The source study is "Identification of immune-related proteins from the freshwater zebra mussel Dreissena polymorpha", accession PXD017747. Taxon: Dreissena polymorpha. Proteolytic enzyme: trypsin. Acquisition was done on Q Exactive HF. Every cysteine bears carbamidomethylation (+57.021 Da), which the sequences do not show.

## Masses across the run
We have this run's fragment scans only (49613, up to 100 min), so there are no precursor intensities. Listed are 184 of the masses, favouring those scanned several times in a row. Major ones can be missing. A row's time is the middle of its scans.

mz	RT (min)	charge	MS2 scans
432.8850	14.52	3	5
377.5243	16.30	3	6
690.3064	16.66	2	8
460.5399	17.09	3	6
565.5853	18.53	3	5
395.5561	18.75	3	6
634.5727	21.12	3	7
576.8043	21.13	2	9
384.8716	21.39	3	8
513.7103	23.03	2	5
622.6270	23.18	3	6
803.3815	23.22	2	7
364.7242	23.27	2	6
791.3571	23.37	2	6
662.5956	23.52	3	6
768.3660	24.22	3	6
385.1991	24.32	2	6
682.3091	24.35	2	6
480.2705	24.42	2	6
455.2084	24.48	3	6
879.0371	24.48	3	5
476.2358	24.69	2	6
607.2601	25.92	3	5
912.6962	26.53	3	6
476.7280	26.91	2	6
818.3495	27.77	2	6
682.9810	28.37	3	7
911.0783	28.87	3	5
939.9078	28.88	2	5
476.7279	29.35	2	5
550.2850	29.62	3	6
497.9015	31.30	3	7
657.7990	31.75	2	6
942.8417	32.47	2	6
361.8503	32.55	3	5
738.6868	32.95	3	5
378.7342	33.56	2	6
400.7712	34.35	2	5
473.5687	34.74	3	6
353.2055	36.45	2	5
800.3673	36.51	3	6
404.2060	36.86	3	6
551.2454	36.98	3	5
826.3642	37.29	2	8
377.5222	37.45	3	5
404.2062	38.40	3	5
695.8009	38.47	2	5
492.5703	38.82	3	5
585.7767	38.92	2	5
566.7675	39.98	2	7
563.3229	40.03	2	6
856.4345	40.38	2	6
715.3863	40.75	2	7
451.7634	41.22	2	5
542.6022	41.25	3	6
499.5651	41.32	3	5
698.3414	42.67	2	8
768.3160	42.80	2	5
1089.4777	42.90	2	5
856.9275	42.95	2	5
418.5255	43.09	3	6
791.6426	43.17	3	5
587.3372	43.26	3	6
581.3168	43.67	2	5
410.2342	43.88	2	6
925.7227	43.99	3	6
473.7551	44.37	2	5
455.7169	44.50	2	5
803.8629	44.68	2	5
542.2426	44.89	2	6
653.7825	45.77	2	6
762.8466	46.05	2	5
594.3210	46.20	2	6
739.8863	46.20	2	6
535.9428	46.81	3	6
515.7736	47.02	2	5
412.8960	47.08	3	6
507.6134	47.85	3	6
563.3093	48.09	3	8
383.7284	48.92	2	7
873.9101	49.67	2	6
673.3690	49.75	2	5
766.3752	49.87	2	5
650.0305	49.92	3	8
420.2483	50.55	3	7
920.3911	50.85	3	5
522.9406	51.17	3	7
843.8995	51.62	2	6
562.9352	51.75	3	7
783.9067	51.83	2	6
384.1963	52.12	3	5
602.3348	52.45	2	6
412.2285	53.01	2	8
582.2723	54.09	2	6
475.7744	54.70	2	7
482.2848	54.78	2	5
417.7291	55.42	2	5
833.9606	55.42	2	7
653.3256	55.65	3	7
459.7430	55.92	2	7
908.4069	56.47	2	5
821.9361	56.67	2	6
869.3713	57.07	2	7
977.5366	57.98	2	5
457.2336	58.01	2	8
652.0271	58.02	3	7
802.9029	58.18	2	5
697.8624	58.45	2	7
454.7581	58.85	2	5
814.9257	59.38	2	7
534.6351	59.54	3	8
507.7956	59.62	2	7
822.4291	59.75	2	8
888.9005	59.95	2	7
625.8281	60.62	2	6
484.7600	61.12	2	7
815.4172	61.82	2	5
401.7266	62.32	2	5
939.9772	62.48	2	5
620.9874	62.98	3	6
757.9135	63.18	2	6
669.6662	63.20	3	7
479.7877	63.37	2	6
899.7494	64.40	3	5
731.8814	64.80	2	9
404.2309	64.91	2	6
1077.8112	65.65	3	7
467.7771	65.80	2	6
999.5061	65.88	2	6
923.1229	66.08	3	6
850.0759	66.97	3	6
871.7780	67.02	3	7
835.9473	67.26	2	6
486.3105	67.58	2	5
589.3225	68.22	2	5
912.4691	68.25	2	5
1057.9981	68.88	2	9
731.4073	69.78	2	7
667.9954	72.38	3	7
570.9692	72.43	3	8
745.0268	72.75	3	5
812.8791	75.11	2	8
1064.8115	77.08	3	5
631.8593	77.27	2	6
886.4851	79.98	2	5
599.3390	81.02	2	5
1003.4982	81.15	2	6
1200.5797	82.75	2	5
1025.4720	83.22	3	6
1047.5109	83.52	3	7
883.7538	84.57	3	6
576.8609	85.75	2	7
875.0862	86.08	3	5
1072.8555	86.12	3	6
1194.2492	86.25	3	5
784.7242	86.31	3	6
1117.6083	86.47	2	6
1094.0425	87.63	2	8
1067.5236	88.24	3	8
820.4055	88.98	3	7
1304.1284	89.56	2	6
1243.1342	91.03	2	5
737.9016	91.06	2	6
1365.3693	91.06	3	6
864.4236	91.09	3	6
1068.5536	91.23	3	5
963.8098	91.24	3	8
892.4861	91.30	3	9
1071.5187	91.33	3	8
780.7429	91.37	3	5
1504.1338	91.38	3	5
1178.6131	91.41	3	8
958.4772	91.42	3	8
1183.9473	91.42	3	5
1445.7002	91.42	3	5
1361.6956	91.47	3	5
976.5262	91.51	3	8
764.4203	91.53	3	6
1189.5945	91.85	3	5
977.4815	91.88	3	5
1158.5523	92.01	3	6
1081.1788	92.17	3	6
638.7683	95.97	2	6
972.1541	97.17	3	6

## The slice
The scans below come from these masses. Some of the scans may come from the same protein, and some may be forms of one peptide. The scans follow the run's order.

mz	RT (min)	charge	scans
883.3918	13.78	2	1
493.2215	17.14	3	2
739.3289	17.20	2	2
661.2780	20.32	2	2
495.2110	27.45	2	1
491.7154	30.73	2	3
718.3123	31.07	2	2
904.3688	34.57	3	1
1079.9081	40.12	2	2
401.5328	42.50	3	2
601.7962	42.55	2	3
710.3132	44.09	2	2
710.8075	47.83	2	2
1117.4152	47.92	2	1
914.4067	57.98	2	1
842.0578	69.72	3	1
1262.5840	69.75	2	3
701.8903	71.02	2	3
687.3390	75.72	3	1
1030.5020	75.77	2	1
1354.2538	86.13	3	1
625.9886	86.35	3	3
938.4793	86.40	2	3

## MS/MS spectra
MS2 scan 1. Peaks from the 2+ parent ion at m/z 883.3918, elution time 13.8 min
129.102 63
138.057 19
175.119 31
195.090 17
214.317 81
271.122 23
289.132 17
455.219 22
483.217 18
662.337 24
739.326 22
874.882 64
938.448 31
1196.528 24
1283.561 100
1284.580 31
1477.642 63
Sequence: CKGHSEEFECAAGKR, strong
Source protein: Uncharacterized protein (DPMN_031324, A0A9D4RH80)
Peak labels: 175.12 is y1 | 271.12 is b2-18 | 289.13 is b2 | 662.34 is y6 | 739.33 is y13(2+) | 874.88 is precursor-17(2+) | 938.45 is y8 | 1196.53 is y10 | 1283.56 is y11 | 1477.64 is y13

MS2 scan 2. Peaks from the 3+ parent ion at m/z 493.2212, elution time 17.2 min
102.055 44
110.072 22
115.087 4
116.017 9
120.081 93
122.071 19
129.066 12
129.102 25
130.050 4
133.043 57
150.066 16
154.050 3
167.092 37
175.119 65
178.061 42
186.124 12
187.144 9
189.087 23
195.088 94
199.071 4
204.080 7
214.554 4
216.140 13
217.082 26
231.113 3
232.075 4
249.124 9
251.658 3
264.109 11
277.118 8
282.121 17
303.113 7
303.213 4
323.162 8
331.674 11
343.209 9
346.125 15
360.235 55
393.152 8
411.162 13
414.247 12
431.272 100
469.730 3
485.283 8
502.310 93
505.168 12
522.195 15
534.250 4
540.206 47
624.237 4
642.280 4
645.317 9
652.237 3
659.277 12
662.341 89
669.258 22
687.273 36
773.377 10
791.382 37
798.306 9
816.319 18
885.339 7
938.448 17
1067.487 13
Against scan 1, the neutral mass is about 288.13 Da lighter. Shared peaks include that scan's y1, y6 and y8.
Sequence: GHSEEFECAAGKR, very strong
Source protein: Uncharacterized protein (DPMN_031324, A0A9D4RH80)
Peak labels: 102.06 is E immonium | 110.07 is H immonium | 120.08 is F immonium | 129.07 is internal-AG | 133.04 is C(cam) immonium | 167.09 is a2 | 175.12 is y1 | 186.12 is internal-GK | 189.09 is internal-SE-28 | 195.09 is b2 | 199.07 is internal-SE-18 | 204.08 is internal-CA-28 | 216.14 is y4(2+) | 217.08 is internal-SE | 232.08 is internal-CA | 249.12 is internal-EF-28 | 251.66 is y5(2+) | 264.11 is b3-18 | 277.12 is internal-EF | 282.12 is b3 | 303.11 is internal-CAA | 303.21 is y2 | 323.16 is y6-17(2+) | 331.67 is y6(2+) | 343.21 is y3-17 | 346.13 is internal-SEE | 360.24 is y3 | 393.15 is b4-18 | 411.16 is b4 | 414.25 is y4-17 | 431.27 is y4 | 469.73 is y8(2+) | 485.28 is y5-17 | 502.31 is y5 | 522.20 is b5-18 | 534.25 is y9(2+) | 540.21 is b5 | 645.32 is y6-17 | 659.28 is a6 | 662.34 is y6 | 669.26 is b6-18 | 687.27 is b6 | 773.38 is y7-18 | 791.38 is y7 | 798.31 is b7-18 | 816.32 is b7 | 938.45 is y8 | 1067.49 is y9

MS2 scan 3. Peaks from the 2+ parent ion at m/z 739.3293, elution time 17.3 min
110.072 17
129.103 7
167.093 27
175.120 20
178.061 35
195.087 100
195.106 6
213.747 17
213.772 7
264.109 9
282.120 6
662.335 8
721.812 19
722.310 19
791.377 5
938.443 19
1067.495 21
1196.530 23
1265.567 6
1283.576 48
The same neutral mass as scan 2, at another charge and at about the same time. Shared peaks include scan 2's b2, b3, y1, y6, y7, y8 and y9.
Sequence: GHSEEFECAAGKR, very strong
Source protein: Uncharacterized protein (DPMN_031324, A0A9D4RH80)
Peak labels: 110.07 is H immonium | 167.09 is a2 | 175.12 is y1 | 195.09 is b2 | 264.11 is b3-18 | 282.12 is b3 | 662.34 is y6 | 791.38 is y7 | 938.44 is y8 | 1067.50 is y9 | 1196.53 is y10 | 1265.57 is y11-18 | 1283.58 is y11

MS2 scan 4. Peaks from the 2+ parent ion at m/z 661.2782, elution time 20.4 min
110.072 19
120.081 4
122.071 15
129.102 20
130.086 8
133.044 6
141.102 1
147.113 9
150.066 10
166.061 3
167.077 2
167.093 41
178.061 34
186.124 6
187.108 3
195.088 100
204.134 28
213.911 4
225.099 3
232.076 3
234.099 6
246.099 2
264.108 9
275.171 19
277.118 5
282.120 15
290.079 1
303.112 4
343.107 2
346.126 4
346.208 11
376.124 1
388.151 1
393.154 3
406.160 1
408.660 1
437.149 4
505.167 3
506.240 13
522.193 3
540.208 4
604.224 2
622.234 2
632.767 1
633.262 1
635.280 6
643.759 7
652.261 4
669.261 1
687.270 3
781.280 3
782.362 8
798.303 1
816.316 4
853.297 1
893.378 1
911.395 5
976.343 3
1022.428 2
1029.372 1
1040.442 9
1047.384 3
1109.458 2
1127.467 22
Compared with scan 2, the neutral mass is about 156.10 Da lighter. The peaks in common include scan 2's b2, b3, b5, b6 and b7. Moved by the same mass: that scan's y2 to 147.11 (y1 here), y3 to 204.13 (y2 here), y4 to 275.17 (y3 here), y5 to 346.21 (y4 here), y6 to 506.24 (y5 here).
Sequence: GHSEEFECAAGK, very strong
Source protein: Uncharacterized protein (DPMN_031324, A0A9D4RH80)
Peak labels: 110.07 is H immonium | 120.08 is F immonium | 129.10 is y1-18 | 130.09 is y1-17 | 133.04 is C(cam) immonium | 147.11 is y1 | 167.09 is a2 | 186.12 is y2-18 | 187.11 is y2-17 | 195.09 is b2 | 204.13 is y2 | 225.10 is internal-HS | 232.08 is internal-CA | 264.11 is b3-18 | 275.17 is y3 | 277.12 is internal-EF | 282.12 is b3 | 290.08 is internal-EC | 303.11 is internal-CAA | 346.13 is internal-SEE | 346.21 is y4 | 388.15 is internal-EEF-18 | 393.15 is b4-18 | 406.16 is internal-EEF | 408.66 is b7(2+) | 437.15 is internal-FEC | 506.24 is y5 | 522.19 is b5-18 | 540.21 is b5 | 632.77 is y11(2+) | 635.28 is y6 | 669.26 is b6-18 | 687.27 is b6 | 798.30 is b7-18 | 816.32 is b7 | 893.38 is y8-18 | 911.40 is y8 | 976.34 is b8 | 1022.43 is y9-18 | 1029.37 is b9-18 | 1040.44 is y9 | 1047.38 is b9 | 1109.46 is y10-18 | 1127.47 is y10

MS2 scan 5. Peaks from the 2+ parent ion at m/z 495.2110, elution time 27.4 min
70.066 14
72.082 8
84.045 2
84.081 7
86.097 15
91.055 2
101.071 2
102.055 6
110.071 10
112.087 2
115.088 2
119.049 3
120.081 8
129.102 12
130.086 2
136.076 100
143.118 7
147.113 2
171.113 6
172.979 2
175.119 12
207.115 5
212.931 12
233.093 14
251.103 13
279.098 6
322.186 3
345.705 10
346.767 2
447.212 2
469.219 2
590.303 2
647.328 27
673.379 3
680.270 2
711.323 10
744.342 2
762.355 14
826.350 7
Sequence: YDGGQM[+15.9949]FR, very strong
Source protein: Uncharacterized protein (DPMN_031324, A0A9D4RH80)
Peak labels: 84.05 is Q-17 immonium | 101.07 is Q immonium | 112.09 is R-17 immonium | 120.08 is F immonium | 136.08 is Y immonium | 175.12 is y1 | 251.10 is a2 | 279.10 is b2 | 322.19 is y2 | 469.22 is y3 | 590.30 is y5-64 | 647.33 is y6-64 | 711.32 is y6 | 762.36 is y7-64 | 826.35 is y7

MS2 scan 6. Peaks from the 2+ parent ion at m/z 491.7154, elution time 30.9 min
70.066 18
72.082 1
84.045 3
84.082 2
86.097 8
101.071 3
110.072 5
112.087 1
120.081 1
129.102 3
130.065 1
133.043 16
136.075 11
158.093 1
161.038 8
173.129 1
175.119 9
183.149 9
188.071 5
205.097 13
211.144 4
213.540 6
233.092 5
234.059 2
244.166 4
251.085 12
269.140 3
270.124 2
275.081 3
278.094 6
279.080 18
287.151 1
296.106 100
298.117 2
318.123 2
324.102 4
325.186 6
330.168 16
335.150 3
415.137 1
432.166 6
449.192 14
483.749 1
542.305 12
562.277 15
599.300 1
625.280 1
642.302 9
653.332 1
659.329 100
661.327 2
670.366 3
Sequence: CYPLNCR, very strong
Source protein: Uncharacterized protein (DPMN_031324, A0A9D4RH80)
Peak labels: 70.07 is P immonium | 86.10 is L/I immonium | 112.09 is R-17 immonium | 133.04 is a1 | 136.08 is Y immonium | 158.09 is y1-17 | 175.12 is y1 | 183.15 is internal-PL-28 | 211.14 is internal-PL | 275.08 is internal-NC | 296.11 is a2 | 318.12 is y2-17 | 324.10 is b2 | 325.19 is internal-PLN | 330.17 is y5(2+) | 335.15 is y2 | 432.17 is y3-17 | 449.19 is y3 | 562.28 is y4 | 642.30 is y5-17 | 659.33 is y5

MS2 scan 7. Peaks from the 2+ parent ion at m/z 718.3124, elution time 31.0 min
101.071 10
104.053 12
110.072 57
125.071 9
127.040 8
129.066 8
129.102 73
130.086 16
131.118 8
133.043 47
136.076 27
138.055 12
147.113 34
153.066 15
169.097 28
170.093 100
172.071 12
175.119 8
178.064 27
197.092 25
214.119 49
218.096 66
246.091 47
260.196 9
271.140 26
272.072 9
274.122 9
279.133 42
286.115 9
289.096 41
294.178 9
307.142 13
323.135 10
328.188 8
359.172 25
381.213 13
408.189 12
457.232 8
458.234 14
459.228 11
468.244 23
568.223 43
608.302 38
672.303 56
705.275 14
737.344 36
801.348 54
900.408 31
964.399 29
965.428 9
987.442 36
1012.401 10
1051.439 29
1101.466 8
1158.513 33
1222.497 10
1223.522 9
Sequence: VNGNSYEGM[+15.9949]SSFK, very strong
Source protein: Uncharacterized protein (DPMN_031324, A0A9D4RH80)
Peak labels: 104.05 is M immonium | 129.10 is y1-18 | 130.09 is y1-17 | 136.08 is Y immonium | 147.11 is y1 | 197.09 is b2-17 | 214.12 is b2 | 271.14 is b3 | 286.12 is internal-NGN | 294.18 is y2 | 381.21 is y3 | 468.24 is y4 | 608.30 is y6-64 | 672.30 is y6 | 737.34 is y7-64 | 801.35 is y7 | 900.41 is y8-64 | 964.40 is y8 | 987.44 is y9-64 | 1051.44 is y9 | 1222.50 is y11

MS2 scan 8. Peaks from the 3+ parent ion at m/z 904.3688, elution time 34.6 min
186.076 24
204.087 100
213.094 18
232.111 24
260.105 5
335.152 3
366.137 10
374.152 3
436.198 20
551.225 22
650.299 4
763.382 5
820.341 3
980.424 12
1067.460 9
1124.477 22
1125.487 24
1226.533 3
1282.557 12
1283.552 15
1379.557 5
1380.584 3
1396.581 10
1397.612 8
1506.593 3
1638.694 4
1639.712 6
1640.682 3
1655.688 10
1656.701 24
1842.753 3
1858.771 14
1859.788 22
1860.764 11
Sequence: CVNGTGSGCLVDTCR with an N-glycan of about 1054 Da, composition not settled, taking the precursor as the M+1 isotope peak, strong
Source protein: Uncharacterized protein (DPMN_031324, A0A9D4RH80)
Peak labels: 186.08 is HexNAc-H2O | 204.09 is HexNAc | 232.11 is a2 | 260.11 is b2 | 335.15 is y2 | 366.14 is HexHexNAc | 374.15 is b3 | 436.20 is y3 | 551.23 is y4 | 650.30 is y5 | 763.38 is y6 | 980.42 is y8 | 1067.46 is y9 | 1124.48 is y10 | 1125.49 is y10 isotope | 1282.56 is y12 | 1283.55 is y12 isotope | 1379.56 is y13-17 | 1396.58 is y13 | 1655.69 is Y0 | 1858.77 is Y1 | 1859.79 is Y1 isotope

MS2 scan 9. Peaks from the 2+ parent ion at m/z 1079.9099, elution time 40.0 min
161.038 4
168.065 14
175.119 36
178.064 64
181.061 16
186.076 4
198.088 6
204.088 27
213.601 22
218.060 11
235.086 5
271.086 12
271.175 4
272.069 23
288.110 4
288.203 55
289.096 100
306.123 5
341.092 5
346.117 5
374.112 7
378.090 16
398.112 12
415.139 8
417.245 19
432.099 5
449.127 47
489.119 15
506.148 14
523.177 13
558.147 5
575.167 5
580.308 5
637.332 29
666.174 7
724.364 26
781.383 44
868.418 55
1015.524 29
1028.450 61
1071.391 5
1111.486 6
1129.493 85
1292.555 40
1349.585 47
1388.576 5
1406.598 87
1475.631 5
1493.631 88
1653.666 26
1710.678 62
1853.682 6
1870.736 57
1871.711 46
Sequence: CQCGCSGGYTCSGSGYEIR, very strong
Source protein: Uncharacterized protein (DPMN_031324, A0A9D4RH80)
Peak labels: 175.12 is y1 | 218.06 is internal-CG | 271.09 is b2-18 | 271.18 is y2-17 | 272.07 is b2-17 | 288.20 is y2 | 289.10 is b2 | 346.12 is internal-QCG | 378.09 is internal-CGC | 417.25 is y3 | 432.10 is b3-17 | 449.13 is b3 | 489.12 is b4-17 | 506.15 is b4 | 580.31 is y4 | 637.33 is y5 | 666.17 is b5 | 724.36 is y6 | 781.38 is y7 | 868.42 is y8 | 1028.45 is y9 | 1071.39 is precursor-17(2+) | 1111.49 is y10-18 | 1129.49 is y10 | 1292.56 is y11 | 1349.59 is y12 | 1388.58 is y13-18 | 1406.60 is y13 | 1475.63 is y14-18 | 1493.63 is y14 | 1653.67 is y15 | 1710.68 is y16 | 1853.68 is y17-17

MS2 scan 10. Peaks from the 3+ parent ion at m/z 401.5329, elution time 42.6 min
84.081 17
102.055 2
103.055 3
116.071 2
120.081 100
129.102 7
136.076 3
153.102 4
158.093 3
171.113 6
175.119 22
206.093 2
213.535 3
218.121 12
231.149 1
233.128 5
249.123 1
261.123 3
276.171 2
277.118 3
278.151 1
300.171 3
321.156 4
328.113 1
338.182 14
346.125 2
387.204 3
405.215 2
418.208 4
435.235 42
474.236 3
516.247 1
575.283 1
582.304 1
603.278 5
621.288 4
Sequence: KFEESFPYR, very strong
Source protein: Uncharacterized protein (DPMN_031324, A0A9D4RH80)
Peak labels: 84.08 is K-17 immonium | 102.06 is E immonium | 120.08 is F immonium | 136.08 is Y immonium | 158.09 is y1-17 | 175.12 is y1 | 218.12 is y3(2+) | 233.13 is internal-PY-28 | 249.12 is internal-FE-28 | 261.12 is internal-PY | 276.17 is b2 | 277.12 is internal-FE | 321.16 is y2-17 | 328.11 is internal-EES-18 | 338.18 is y2 | 346.13 is internal-EES | 387.20 is b3-18 | 405.22 is b3 | 418.21 is y3-17 | 435.24 is y3 | 516.25 is b4-18 | 582.30 is y4 | 603.28 is b5-18 | 621.29 is b5

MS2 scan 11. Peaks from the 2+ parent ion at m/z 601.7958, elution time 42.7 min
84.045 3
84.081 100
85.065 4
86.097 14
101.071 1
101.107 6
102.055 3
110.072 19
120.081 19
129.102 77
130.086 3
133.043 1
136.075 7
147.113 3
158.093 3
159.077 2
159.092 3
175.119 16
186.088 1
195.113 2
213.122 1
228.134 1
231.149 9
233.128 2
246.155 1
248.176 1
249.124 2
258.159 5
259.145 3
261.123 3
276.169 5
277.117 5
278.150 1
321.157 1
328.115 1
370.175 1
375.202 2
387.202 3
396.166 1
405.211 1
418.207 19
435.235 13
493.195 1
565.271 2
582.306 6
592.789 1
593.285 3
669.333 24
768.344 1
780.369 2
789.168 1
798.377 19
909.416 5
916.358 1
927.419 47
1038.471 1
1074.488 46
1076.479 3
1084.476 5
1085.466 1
The same neutral mass as scan 10, in a different charge state and at about the same time. The peaks in common include scan 10's b2, b3, y1, y3 and y4.
Sequence: KFEESFPYR, very strong
Source protein: Uncharacterized protein (DPMN_031324, A0A9D4RH80)
Peak labels: 84.05 is E-18 immonium | 84.08 is K-17 immonium | 101.11 is a1 | 102.06 is E immonium | 120.08 is F immonium | 136.08 is Y immonium | 158.09 is y1-17 | 175.12 is y1 | 233.13 is internal-PY-28 | 248.18 is a2 | 249.12 is internal-FE-28 | 258.16 is b2-18 | 259.15 is b2-17 | 261.12 is internal-PY | 276.17 is b2 | 277.12 is internal-FE | 321.16 is y2-17 | 387.20 is b3-18 | 405.21 is b3 | 418.21 is y3-17 | 435.24 is y3 | 493.20 is internal-FEES | 565.27 is y4-17 | 582.31 is y4 | 592.79 is precursor-18(2+) | 593.29 is precursor-17(2+) | 669.33 is y5 | 780.37 is y6-18 | 798.38 is y6 | 909.42 is y7-18 | 927.42 is y7 | 1074.49 is y8

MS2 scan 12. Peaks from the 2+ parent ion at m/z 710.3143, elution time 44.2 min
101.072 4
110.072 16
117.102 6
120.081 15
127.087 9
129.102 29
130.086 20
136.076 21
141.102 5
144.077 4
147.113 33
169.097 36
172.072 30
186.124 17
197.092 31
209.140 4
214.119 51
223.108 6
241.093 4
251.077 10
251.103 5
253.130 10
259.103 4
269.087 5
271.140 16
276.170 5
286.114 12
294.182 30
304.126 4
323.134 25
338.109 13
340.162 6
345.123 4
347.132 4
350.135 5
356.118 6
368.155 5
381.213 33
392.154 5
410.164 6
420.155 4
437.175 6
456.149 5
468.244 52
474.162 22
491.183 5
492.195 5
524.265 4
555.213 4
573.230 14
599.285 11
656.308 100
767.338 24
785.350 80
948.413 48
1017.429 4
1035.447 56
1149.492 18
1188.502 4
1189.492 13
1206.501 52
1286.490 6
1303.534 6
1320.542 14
Relative to scan 7, this peptide measures about 16.00 Da lighter. The peaks in common include scan 7's b2, b3, y1, y2, y3 and y4. Moved by the same mass: scan 7's y6 to 656.31, y7 to 785.35, y8 to 948.41, y9 to 1035.45, y11 to 1206.50.
Sequence: VNGNSYEGMSSFK, very strong
Source protein: Uncharacterized protein (DPMN_031324, A0A9D4RH80)
Peak labels: 120.08 is F immonium | 129.10 is y1-18 | 130.09 is y1-17 | 136.08 is Y immonium | 144.08 is internal-NG-28 | 147.11 is y1 | 172.07 is internal-NG | 186.12 is a2 | 197.09 is b2-17 | 214.12 is b2 | 223.11 is internal-SY-28 | 241.09 is internal-GNS-18 | 251.10 is internal-SY | 253.13 is b3-18 | 259.10 is internal-GNS | 271.14 is b3 | 276.17 is y2-18 | 286.11 is internal-NGN | 294.18 is y2 | 350.14 is internal-YEG | 368.16 is b4-17 | 381.21 is y3 | 468.24 is y4 | 599.29 is y5 | 656.31 is y6 | 767.34 is y7-18 | 785.35 is y7 | 948.41 is y8 | 1017.43 is y9-18 | 1035.45 is y9 | 1149.49 is y10 | 1188.50 is y11-18 | 1189.49 is y11-17 | 1206.50 is y11 | 1303.53 is y12-17 | 1320.54 is y12

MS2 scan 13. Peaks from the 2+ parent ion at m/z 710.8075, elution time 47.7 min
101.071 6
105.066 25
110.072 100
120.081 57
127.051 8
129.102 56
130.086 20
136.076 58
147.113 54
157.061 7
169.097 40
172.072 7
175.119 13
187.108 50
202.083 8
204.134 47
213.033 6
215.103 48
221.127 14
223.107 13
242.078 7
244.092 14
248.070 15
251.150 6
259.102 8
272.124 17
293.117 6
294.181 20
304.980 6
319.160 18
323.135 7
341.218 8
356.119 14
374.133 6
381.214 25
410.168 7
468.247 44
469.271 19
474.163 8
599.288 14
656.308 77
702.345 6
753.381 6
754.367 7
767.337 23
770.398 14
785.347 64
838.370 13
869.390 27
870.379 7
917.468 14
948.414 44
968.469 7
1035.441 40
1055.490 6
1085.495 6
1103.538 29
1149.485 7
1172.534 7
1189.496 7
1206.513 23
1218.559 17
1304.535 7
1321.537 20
Relative to scan 12, this peptide measures about 0.99 Da heavier. Shared peaks include scan 12's y4, y5, y6, y7, y8, y9, y10 and y11. Shifted by that mass: that scan's b2 to 215.10, b3 to 272.12, y12 to 1321.54.
Sequence: VN[+0.9840]GNSYEGMSSFK, very strong
Source protein: Uncharacterized protein (DPMN_031324, A0A9D4RH80)
Peak labels: 120.08 is F immonium | 129.10 is y1-18 | 130.09 is y1-17 | 136.08 is Y immonium | 147.11 is y1 | 172.07 is internal-GN | 187.11 is a2 | 202.08 is internal-NS | 215.10 is b2 | 259.10 is internal-GNS | 272.12 is b3 | 294.18 is y2 | 374.13 is internal-N[+0.9840]GNS | 381.21 is y3 | 468.25 is y4 | 599.29 is y5 | 656.31 is y6 | 767.34 is y7-18 | 785.35 is y7 | 948.41 is y8 | 1035.44 is y9 | 1149.49 is y10 | 1189.50 is y11-17 | 1206.51 is y11 | 1321.54 is y12

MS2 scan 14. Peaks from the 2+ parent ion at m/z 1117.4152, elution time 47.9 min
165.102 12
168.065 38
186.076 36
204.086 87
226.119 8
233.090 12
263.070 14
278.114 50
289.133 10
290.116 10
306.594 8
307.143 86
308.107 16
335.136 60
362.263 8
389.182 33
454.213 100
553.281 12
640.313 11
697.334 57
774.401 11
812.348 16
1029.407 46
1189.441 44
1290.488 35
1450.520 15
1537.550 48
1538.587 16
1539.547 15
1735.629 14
Sequence: YNGIDMSCTCGCDGSVFCK with an M+3 precursor, moderate; or YN[+0.9840]GIDMSCTCGCDGSVFCK with an M+2 precursor, very weak
A deamidated peptide is hard to tell from a heavier isotope of the unmodified one.
Source protein: Uncharacterized protein (DPMN_031324, A0A9D4RH80)
Peak labels for the first candidate: 278.11 is b2 | 289.13 is y2-18 | 290.12 is y2-17 | 307.14 is y2 | 308.11 is internal-FC | 335.14 is b3 | 454.21 is y3 | 553.28 is y4 | 640.31 is y5 | 697.33 is y6 | 1029.41 is y9 | 1189.44 is y10 | 1290.49 is y11 | 1450.52 is y12 | 1537.55 is y13

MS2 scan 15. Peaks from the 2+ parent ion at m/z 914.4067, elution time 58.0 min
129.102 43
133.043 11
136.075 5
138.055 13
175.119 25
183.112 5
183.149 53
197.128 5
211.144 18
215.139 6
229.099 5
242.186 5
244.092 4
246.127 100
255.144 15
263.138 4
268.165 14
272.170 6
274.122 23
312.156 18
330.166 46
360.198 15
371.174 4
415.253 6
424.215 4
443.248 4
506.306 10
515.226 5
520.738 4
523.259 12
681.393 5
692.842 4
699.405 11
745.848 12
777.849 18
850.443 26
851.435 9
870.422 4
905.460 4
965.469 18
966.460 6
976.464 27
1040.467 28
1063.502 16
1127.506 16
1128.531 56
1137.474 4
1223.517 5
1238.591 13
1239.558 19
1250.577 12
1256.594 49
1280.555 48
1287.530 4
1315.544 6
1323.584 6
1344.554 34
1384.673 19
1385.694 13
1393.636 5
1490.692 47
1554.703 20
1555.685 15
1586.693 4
Sequence: CIPIGCSPCM[+15.9949]IYGQR, very strong
Source protein: Uncharacterized protein (DPMN_031324, A0A9D4RH80)
Peak labels: 133.04 is a1 | 136.08 is Y immonium | 175.12 is y1 | 246.13 is a2 | 268.17 is internal-PIG | 274.12 is b2 | 360.20 is y3 | 371.17 is b3 | 515.23 is internal-PIGCS | 520.74 is y8(2+) | 523.26 is y4 | 745.85 is y13-64(2+) | 777.85 is y13(2+) | 976.46 is y8-64 | 1040.47 is y8 | 1063.50 is y9-64 | 1127.51 is y9 | 1280.56 is y11-64 | 1287.53 is y10 | 1344.55 is y11 | 1393.64 is y12-64 | 1490.69 is y13-64 | 1554.70 is y13

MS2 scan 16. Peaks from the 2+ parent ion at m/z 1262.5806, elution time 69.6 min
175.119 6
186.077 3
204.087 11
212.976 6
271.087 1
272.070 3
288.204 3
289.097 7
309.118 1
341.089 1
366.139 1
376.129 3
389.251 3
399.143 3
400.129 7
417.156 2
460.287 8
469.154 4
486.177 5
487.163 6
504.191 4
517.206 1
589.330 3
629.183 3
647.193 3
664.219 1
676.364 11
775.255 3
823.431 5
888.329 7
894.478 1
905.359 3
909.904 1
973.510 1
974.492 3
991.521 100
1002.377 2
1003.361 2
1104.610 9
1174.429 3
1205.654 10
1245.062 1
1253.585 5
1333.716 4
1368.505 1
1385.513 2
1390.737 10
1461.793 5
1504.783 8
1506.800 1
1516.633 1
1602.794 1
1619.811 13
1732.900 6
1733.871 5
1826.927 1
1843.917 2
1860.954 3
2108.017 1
Sequence: QCQSCQLDNGQTIPAFSEATLR, very strong
Source protein: Uncharacterized protein (DPMN_031324, A0A9D4RH80)
Peak labels: 175.12 is y1 | 271.09 is b2-18 | 272.07 is b2-17 | 288.20 is y2 | 289.10 is b2 | 376.13 is internal-CQS | 389.25 is y3 | 399.14 is b3-18 | 400.13 is b3-17 | 417.16 is b3 | 460.29 is y4 | 486.18 is b4-18 | 487.16 is b4-17 | 504.19 is b4 | 517.21 is internal-CQLD | 589.33 is y5 | 647.19 is b5-17 | 664.22 is b5 | 676.36 is y6 | 775.26 is b6-17 | 823.43 is y7 | 888.33 is b7-17 | 894.48 is y8 | 905.36 is b7 | 973.51 is y9-18 | 974.49 is y9-17 | 991.52 is y9 | 1002.38 is b8-18 | 1003.36 is b8-17 | 1104.61 is y10 | 1174.43 is b10-17 | 1205.65 is y11 | 1253.59 is precursor-18(2+) | 1333.72 is y12 | 1390.74 is y13 | 1504.78 is y14 | 1516.63 is b13-17 | 1602.79 is y15-17 | 1619.81 is y15 | 1732.90 is y16 | 1843.92 is y17-17 | 1860.95 is y17 | 2108.02 is y19

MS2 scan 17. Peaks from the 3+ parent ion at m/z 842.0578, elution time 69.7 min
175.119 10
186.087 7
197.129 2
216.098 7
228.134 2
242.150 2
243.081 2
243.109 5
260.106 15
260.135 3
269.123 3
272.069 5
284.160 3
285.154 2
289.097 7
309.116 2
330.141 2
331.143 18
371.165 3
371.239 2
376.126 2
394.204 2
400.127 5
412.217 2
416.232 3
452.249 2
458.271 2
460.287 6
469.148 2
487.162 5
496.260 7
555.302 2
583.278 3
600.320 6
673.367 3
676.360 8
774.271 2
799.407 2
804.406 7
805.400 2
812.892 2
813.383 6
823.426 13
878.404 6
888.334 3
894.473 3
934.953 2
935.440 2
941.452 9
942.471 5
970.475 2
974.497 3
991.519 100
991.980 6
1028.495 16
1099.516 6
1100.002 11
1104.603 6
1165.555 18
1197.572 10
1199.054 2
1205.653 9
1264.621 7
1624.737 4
Same neutral mass as scan 16, in a different charge state and at about the same time. The peaks in common include that scan's y1, y4, y6, y7, y8, y9, y10 and y11.
Sequence: QCQSCQLDNGQTIPAFSEATLR, strong
Source protein: Uncharacterized protein (DPMN_031324, A0A9D4RH80)
Peak labels: 175.12 is y1 | 186.09 is internal-GQ | 216.10 is internal-QS | 242.15 is internal-QL | 272.07 is b2-17 | 289.10 is b2 | 371.24 is y3-18 | 376.13 is internal-CQS | 400.13 is b3-17 | 412.22 is y7(2+) | 460.29 is y4 | 487.16 is b4-17 | 496.26 is y9(2+) | 676.36 is y6 | 774.27 is b6-18 | 823.43 is y7 | 888.33 is b7-17 | 894.47 is y8 | 974.50 is y9-17 | 991.52 is y9 | 1104.60 is y10 | 1205.65 is y11

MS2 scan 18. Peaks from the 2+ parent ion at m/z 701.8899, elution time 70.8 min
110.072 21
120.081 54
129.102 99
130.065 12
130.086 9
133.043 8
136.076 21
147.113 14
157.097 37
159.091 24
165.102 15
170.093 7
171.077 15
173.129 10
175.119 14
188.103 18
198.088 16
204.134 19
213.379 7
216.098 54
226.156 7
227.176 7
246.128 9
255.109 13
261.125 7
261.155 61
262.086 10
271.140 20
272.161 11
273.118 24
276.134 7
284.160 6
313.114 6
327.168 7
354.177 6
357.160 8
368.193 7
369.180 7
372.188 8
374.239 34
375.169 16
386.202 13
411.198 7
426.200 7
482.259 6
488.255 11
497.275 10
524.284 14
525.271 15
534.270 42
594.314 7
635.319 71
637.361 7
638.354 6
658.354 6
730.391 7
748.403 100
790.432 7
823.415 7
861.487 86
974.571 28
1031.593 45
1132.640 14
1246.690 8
Sequence: GVNTGLILTCIGGK, very strong
Source protein: Uncharacterized protein (DPMN_031324, A0A9D4RH80)
Peak labels: 129.10 is a2 | 130.09 is y1-17 | 133.04 is C(cam) immonium | 147.11 is y1 | 157.10 is b2 | 188.10 is internal-NT-28 | 198.09 is internal-NT-18 | 204.13 is y2 | 216.10 is internal-NT | 227.18 is internal-LI | 255.11 is internal-NTG-18 | 261.16 is y3 | 262.09 is internal-TC | 271.14 is b3 | 272.16 is internal-TGL | 273.12 is internal-NTG | 354.18 is b4-18 | 357.16 is internal-LTC-18 | 372.19 is b4 | 374.24 is y4 | 375.17 is internal-LTC | 386.20 is internal-NTGL | 411.20 is b5-18 | 488.26 is internal-ILTC | 524.28 is b6-18 | 525.27 is b6-17 | 534.27 is y5 | 635.32 is y6 | 637.36 is b7-18 | 638.35 is b7-17 | 730.39 is y7-18 | 748.40 is y7 | 861.49 is y8 | 974.57 is y9 | 1031.59 is y10 | 1132.64 is y11 | 1246.69 is y12

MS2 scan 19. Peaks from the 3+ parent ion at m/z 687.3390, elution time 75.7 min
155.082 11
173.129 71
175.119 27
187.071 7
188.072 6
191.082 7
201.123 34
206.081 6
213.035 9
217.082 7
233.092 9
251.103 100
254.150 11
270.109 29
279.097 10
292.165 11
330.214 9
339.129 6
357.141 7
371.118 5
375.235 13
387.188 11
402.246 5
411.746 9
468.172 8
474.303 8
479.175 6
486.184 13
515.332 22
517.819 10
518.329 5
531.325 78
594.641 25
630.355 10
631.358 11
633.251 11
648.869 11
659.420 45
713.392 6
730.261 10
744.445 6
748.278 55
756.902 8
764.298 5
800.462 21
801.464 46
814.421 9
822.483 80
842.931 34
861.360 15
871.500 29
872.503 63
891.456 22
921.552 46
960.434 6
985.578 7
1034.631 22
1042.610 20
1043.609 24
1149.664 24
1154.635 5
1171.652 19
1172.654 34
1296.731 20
Sequence: DYPGDSEFDIVYKGVTVR, very strong
Source protein: Uncharacterized protein (DPMN_031324, A0A9D4RH80)
Peak labels: 155.08 is internal-PG | 175.12 is y1 | 217.08 is internal-SE | 251.10 is a2 | 270.11 is internal-PGD | 279.10 is b2 | 292.17 is internal-YK | 330.21 is y6(2+) | 357.14 is internal-PGDS | 375.24 is y3 | 411.75 is y7(2+) | 474.30 is y4 | 479.18 is internal-DSEF | 486.18 is internal-PGDSE | 517.82 is y9(2+) | 531.33 is y5 | 594.64 is y16(3+) | 633.25 is internal-PGDSEF | 648.87 is y11(2+) | 659.42 is y6 | 713.39 is y12(2+) | 756.90 is y13(2+) | 814.42 is y14(2+) | 822.48 is y7 | 842.93 is y15(2+) | 891.46 is y16(2+) | 921.55 is y8 | 1034.63 is y9 | 1149.66 is y10 | 1296.73 is y11
Further peaks fit a co-eluting peptide: TVEGIAGLDINIR, charge 2, m/z 685.88; its peaks: 201.12 is b2 | 387.19 is b4 | 402.25 is y3 | 515.33 is y4 | 630.36 is y5 | 800.46 is y7 | 871.50 is y8

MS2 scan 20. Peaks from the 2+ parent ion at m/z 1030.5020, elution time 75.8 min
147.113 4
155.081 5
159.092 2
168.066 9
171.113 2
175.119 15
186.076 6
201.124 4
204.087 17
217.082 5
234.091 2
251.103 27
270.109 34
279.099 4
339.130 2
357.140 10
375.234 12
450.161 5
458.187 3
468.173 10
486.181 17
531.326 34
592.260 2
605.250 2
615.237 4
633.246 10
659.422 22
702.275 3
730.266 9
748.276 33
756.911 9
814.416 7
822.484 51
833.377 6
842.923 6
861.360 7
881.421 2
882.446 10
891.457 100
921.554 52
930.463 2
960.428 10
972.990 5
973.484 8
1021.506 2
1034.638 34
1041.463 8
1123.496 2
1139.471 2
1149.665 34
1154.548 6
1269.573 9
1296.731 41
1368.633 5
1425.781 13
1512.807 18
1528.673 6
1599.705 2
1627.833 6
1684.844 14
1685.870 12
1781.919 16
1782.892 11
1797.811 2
The same neutral mass as scan 19, at another charge and at about the same time. Recurring here: scan 19's y8, y9, y10, y11, y13(2+), y14(2+), y15(2+) and y16(2+).
Sequence: DYPGDSEFDIVYKGVTVR, very strong
Source protein: Uncharacterized protein (DPMN_031324, A0A9D4RH80)
Peak labels: 155.08 is internal-PG | 175.12 is y1 | 201.12 is internal-VT | 217.08 is internal-SE | 251.10 is a2 | 270.11 is internal-PGD | 279.10 is b2 | 357.14 is internal-PGDS | 375.23 is y3 | 486.18 is internal-PGDSE | 531.33 is y5 | 659.42 is y6 | 756.91 is y13(2+) | 814.42 is y14(2+) | 822.48 is y7 | 842.92 is y15(2+) | 882.45 is y16-18(2+) | 891.46 is y16(2+) | 921.55 is y8 | 972.99 is y17(2+) | 973.48 is y17(2+) isotope | 1021.51 is precursor-18(2+) | 1034.64 is y9 | 1149.67 is y10 | 1296.73 is y11 | 1425.78 is y12 | 1512.81 is y13 | 1627.83 is y14 | 1684.84 is y15 | 1781.92 is y16

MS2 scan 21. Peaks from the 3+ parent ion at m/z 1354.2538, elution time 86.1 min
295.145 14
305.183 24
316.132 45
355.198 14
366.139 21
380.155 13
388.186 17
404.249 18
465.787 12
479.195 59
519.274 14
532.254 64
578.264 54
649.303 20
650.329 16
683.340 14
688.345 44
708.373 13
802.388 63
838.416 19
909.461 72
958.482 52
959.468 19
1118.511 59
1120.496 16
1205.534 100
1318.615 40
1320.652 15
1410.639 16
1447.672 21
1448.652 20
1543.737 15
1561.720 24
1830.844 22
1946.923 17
Sequence: GIAVECTCSCDGSYYCTGITEIIEISCGVNGVCQPK with an M+3 precursor, weak
Source protein: Uncharacterized protein (DPMN_031324, A0A9D4RH80), if the peptide is right
Peak labels: 355.20 is y3-17 | 532.25 is y4 | 688.35 is y6 | 802.39 is y7 | 958.48 is y9 | 1118.51 is y10 | 1205.53 is y11 | 1318.62 is y12 | 1447.67 is y13 | 1543.74 is y14-17

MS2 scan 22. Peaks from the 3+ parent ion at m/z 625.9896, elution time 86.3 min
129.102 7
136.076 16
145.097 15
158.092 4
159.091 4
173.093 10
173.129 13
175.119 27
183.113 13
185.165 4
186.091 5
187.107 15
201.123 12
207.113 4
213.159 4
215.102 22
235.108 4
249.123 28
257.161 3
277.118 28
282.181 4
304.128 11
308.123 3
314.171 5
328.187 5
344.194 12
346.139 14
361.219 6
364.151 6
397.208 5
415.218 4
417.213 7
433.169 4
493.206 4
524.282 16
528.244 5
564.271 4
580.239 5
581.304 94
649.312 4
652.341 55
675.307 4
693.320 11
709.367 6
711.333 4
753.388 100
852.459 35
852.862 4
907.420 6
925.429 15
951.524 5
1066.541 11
Sequence: FESFSIVDVVTAGYSVR, very strong
Source protein: Uncharacterized protein (DPMN_031324, A0A9D4RH80)
Peak labels: 136.08 is Y immonium | 145.10 is internal-TA-28 | 158.09 is y1-17 | 173.09 is internal-TA | 173.13 is internal-SI-28 | 175.12 is y1 | 183.11 is internal-SI-18 | 185.17 is internal-IV-28 | 187.11 is internal-SV | 201.12 is internal-SI | 207.11 is internal-SF-28 | 213.16 is internal-IV | 215.10 is internal-VD | 235.11 is internal-SF | 249.12 is a2 | 257.16 is y2-17 | 277.12 is b2 | 308.12 is internal-GYS | 314.17 is internal-VDV | 328.19 is internal-IVD | 344.19 is y3-17 | 346.14 is b3-18 | 361.22 is y3 | 364.15 is b3 | 415.22 is internal-SIVD | 493.21 is b4-18 | 524.28 is y4 | 564.27 is y5-17 | 580.24 is b5-18 | 581.30 is y5 | 652.34 is y6 | 693.32 is b6-18 | 711.33 is b6 | 753.39 is y7 | 852.46 is y8 | 907.42 is b8-18 | 925.43 is b8 | 951.52 is y9

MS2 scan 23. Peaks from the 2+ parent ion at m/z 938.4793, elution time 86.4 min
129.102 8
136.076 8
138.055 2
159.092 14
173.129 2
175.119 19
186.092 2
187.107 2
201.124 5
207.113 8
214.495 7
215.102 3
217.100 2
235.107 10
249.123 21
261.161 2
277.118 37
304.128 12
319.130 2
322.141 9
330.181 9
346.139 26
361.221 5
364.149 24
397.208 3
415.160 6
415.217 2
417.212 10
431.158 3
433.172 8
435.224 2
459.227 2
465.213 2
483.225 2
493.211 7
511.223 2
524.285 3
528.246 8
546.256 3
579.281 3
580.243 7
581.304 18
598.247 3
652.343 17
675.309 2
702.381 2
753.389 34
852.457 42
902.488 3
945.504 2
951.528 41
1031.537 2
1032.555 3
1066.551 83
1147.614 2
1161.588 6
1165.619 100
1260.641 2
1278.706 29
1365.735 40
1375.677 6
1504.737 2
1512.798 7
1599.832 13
Same neutral mass as scan 22, in a different charge state and at about the same time. The peaks in common include scan 22's y1, y3, y4, y5, y6, y7, y8 and y9.
Sequence: FESFSIVDVVTAGYSVR, very strong
Source protein: Uncharacterized protein (DPMN_031324, A0A9D4RH80)
Peak labels: 136.08 is Y immonium | 173.13 is internal-SI-28 | 175.12 is y1 | 187.11 is internal-SV | 201.12 is internal-SI | 207.11 is internal-SF-28 | 215.10 is internal-VD | 235.11 is internal-SF | 249.12 is a2 | 277.12 is b2 | 304.13 is internal-SFS-18 | 322.14 is internal-SFS | 346.14 is b3-18 | 361.22 is y3 | 364.15 is b3 | 415.22 is internal-SIVD | 435.22 is internal-SFSI | 483.23 is a4 | 493.21 is b4-18 | 511.22 is b4 | 524.29 is y4 | 580.24 is b5-18 | 581.30 is y5 | 598.25 is b5 | 652.34 is y6 | 753.39 is y7 | 852.46 is y8 | 951.53 is y9 | 1066.55 is y10 | 1147.61 is y11-18 | 1165.62 is y11 | 1278.71 is y12 | 1365.74 is y13 | 1512.80 is y14 | 1599.83 is y15

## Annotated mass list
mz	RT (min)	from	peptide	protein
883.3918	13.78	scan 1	CKGHSEEFECAAGKR	Uncharacterized protein (A0A9D4RH80)
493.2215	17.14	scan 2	GHSEEFECAAGKR	Uncharacterized protein (A0A9D4RH80)
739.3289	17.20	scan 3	GHSEEFECAAGKR	Uncharacterized protein (A0A9D4RH80)
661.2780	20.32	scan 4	GHSEEFECAAGK	Uncharacterized protein (A0A9D4RH80)
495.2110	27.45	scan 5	YDGGQM[+15.9949]FR	Uncharacterized protein (A0A9D4RH80)
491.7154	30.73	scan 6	CYPLNCR	Uncharacterized protein (A0A9D4RH80)
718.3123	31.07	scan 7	VNGNSYEGM[+15.9949]SSFK	Uncharacterized protein (A0A9D4RH80)
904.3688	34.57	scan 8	CVNGTGSGCLVDTCR, glycosylated (about 1054 Da of glycan, composition uncertain), taking the precursor as the M+1 isotope peak	Uncharacterized protein (A0A9D4RH80)
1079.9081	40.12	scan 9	CQCGCSGGYTCSGSGYEIR	Uncharacterized protein (A0A9D4RH80)
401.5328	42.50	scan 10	KFEESFPYR	Uncharacterized protein (A0A9D4RH80)
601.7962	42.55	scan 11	KFEESFPYR	Uncharacterized protein (A0A9D4RH80)
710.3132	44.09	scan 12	VNGNSYEGMSSFK	Uncharacterized protein (A0A9D4RH80)
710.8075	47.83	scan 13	VN[+0.9840]GNSYEGMSSFK	Uncharacterized protein (A0A9D4RH80)
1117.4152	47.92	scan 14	YNGIDMSCTCGCDGSVFCK with an M+3 precursor (uncertain)	Uncharacterized protein (A0A9D4RH80)
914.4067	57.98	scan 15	CIPIGCSPCM[+15.9949]IYGQR	Uncharacterized protein (A0A9D4RH80)
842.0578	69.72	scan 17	QCQSCQLDNGQTIPAFSEATLR	Uncharacterized protein (A0A9D4RH80)
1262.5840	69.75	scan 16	QCQSCQLDNGQTIPAFSEATLR	Uncharacterized protein (A0A9D4RH80)
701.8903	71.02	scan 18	GVNTGLILTCIGGK	Uncharacterized protein (A0A9D4RH80)
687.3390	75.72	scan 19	DYPGDSEFDIVYKGVTVR	Uncharacterized protein (A0A9D4RH80)
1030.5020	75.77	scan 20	DYPGDSEFDIVYKGVTVR	Uncharacterized protein (A0A9D4RH80)
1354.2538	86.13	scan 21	GIAVECTCSCDGSYYCTGITEIIEISCGVNGVCQPK with an M+3 precursor (uncertain)	Uncharacterized protein (A0A9D4RH80), if the peptide is right
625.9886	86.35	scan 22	FESFSIVDVVTAGYSVR	Uncharacterized protein (A0A9D4RH80)
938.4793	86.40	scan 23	FESFSIVDVVTAGYSVR	Uncharacterized protein (A0A9D4RH80)

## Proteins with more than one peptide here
- Scans 1, 2, 3, 4, 5, 6, 7, 8, 9, 10, 11, 12, 13, 14, 15, 16, 17, 18, 19, 20, 22 and 23: 15 peptides of Uncharacterized protein (DPMN_031324, A0A9D4RH80). These scans cover residues 515-522, 623-644, 664-743, 762-780, 795-801, 869-877, 926-943, 954-968 and 981-993 of its 3067 residues. Scan 21 may belong here too.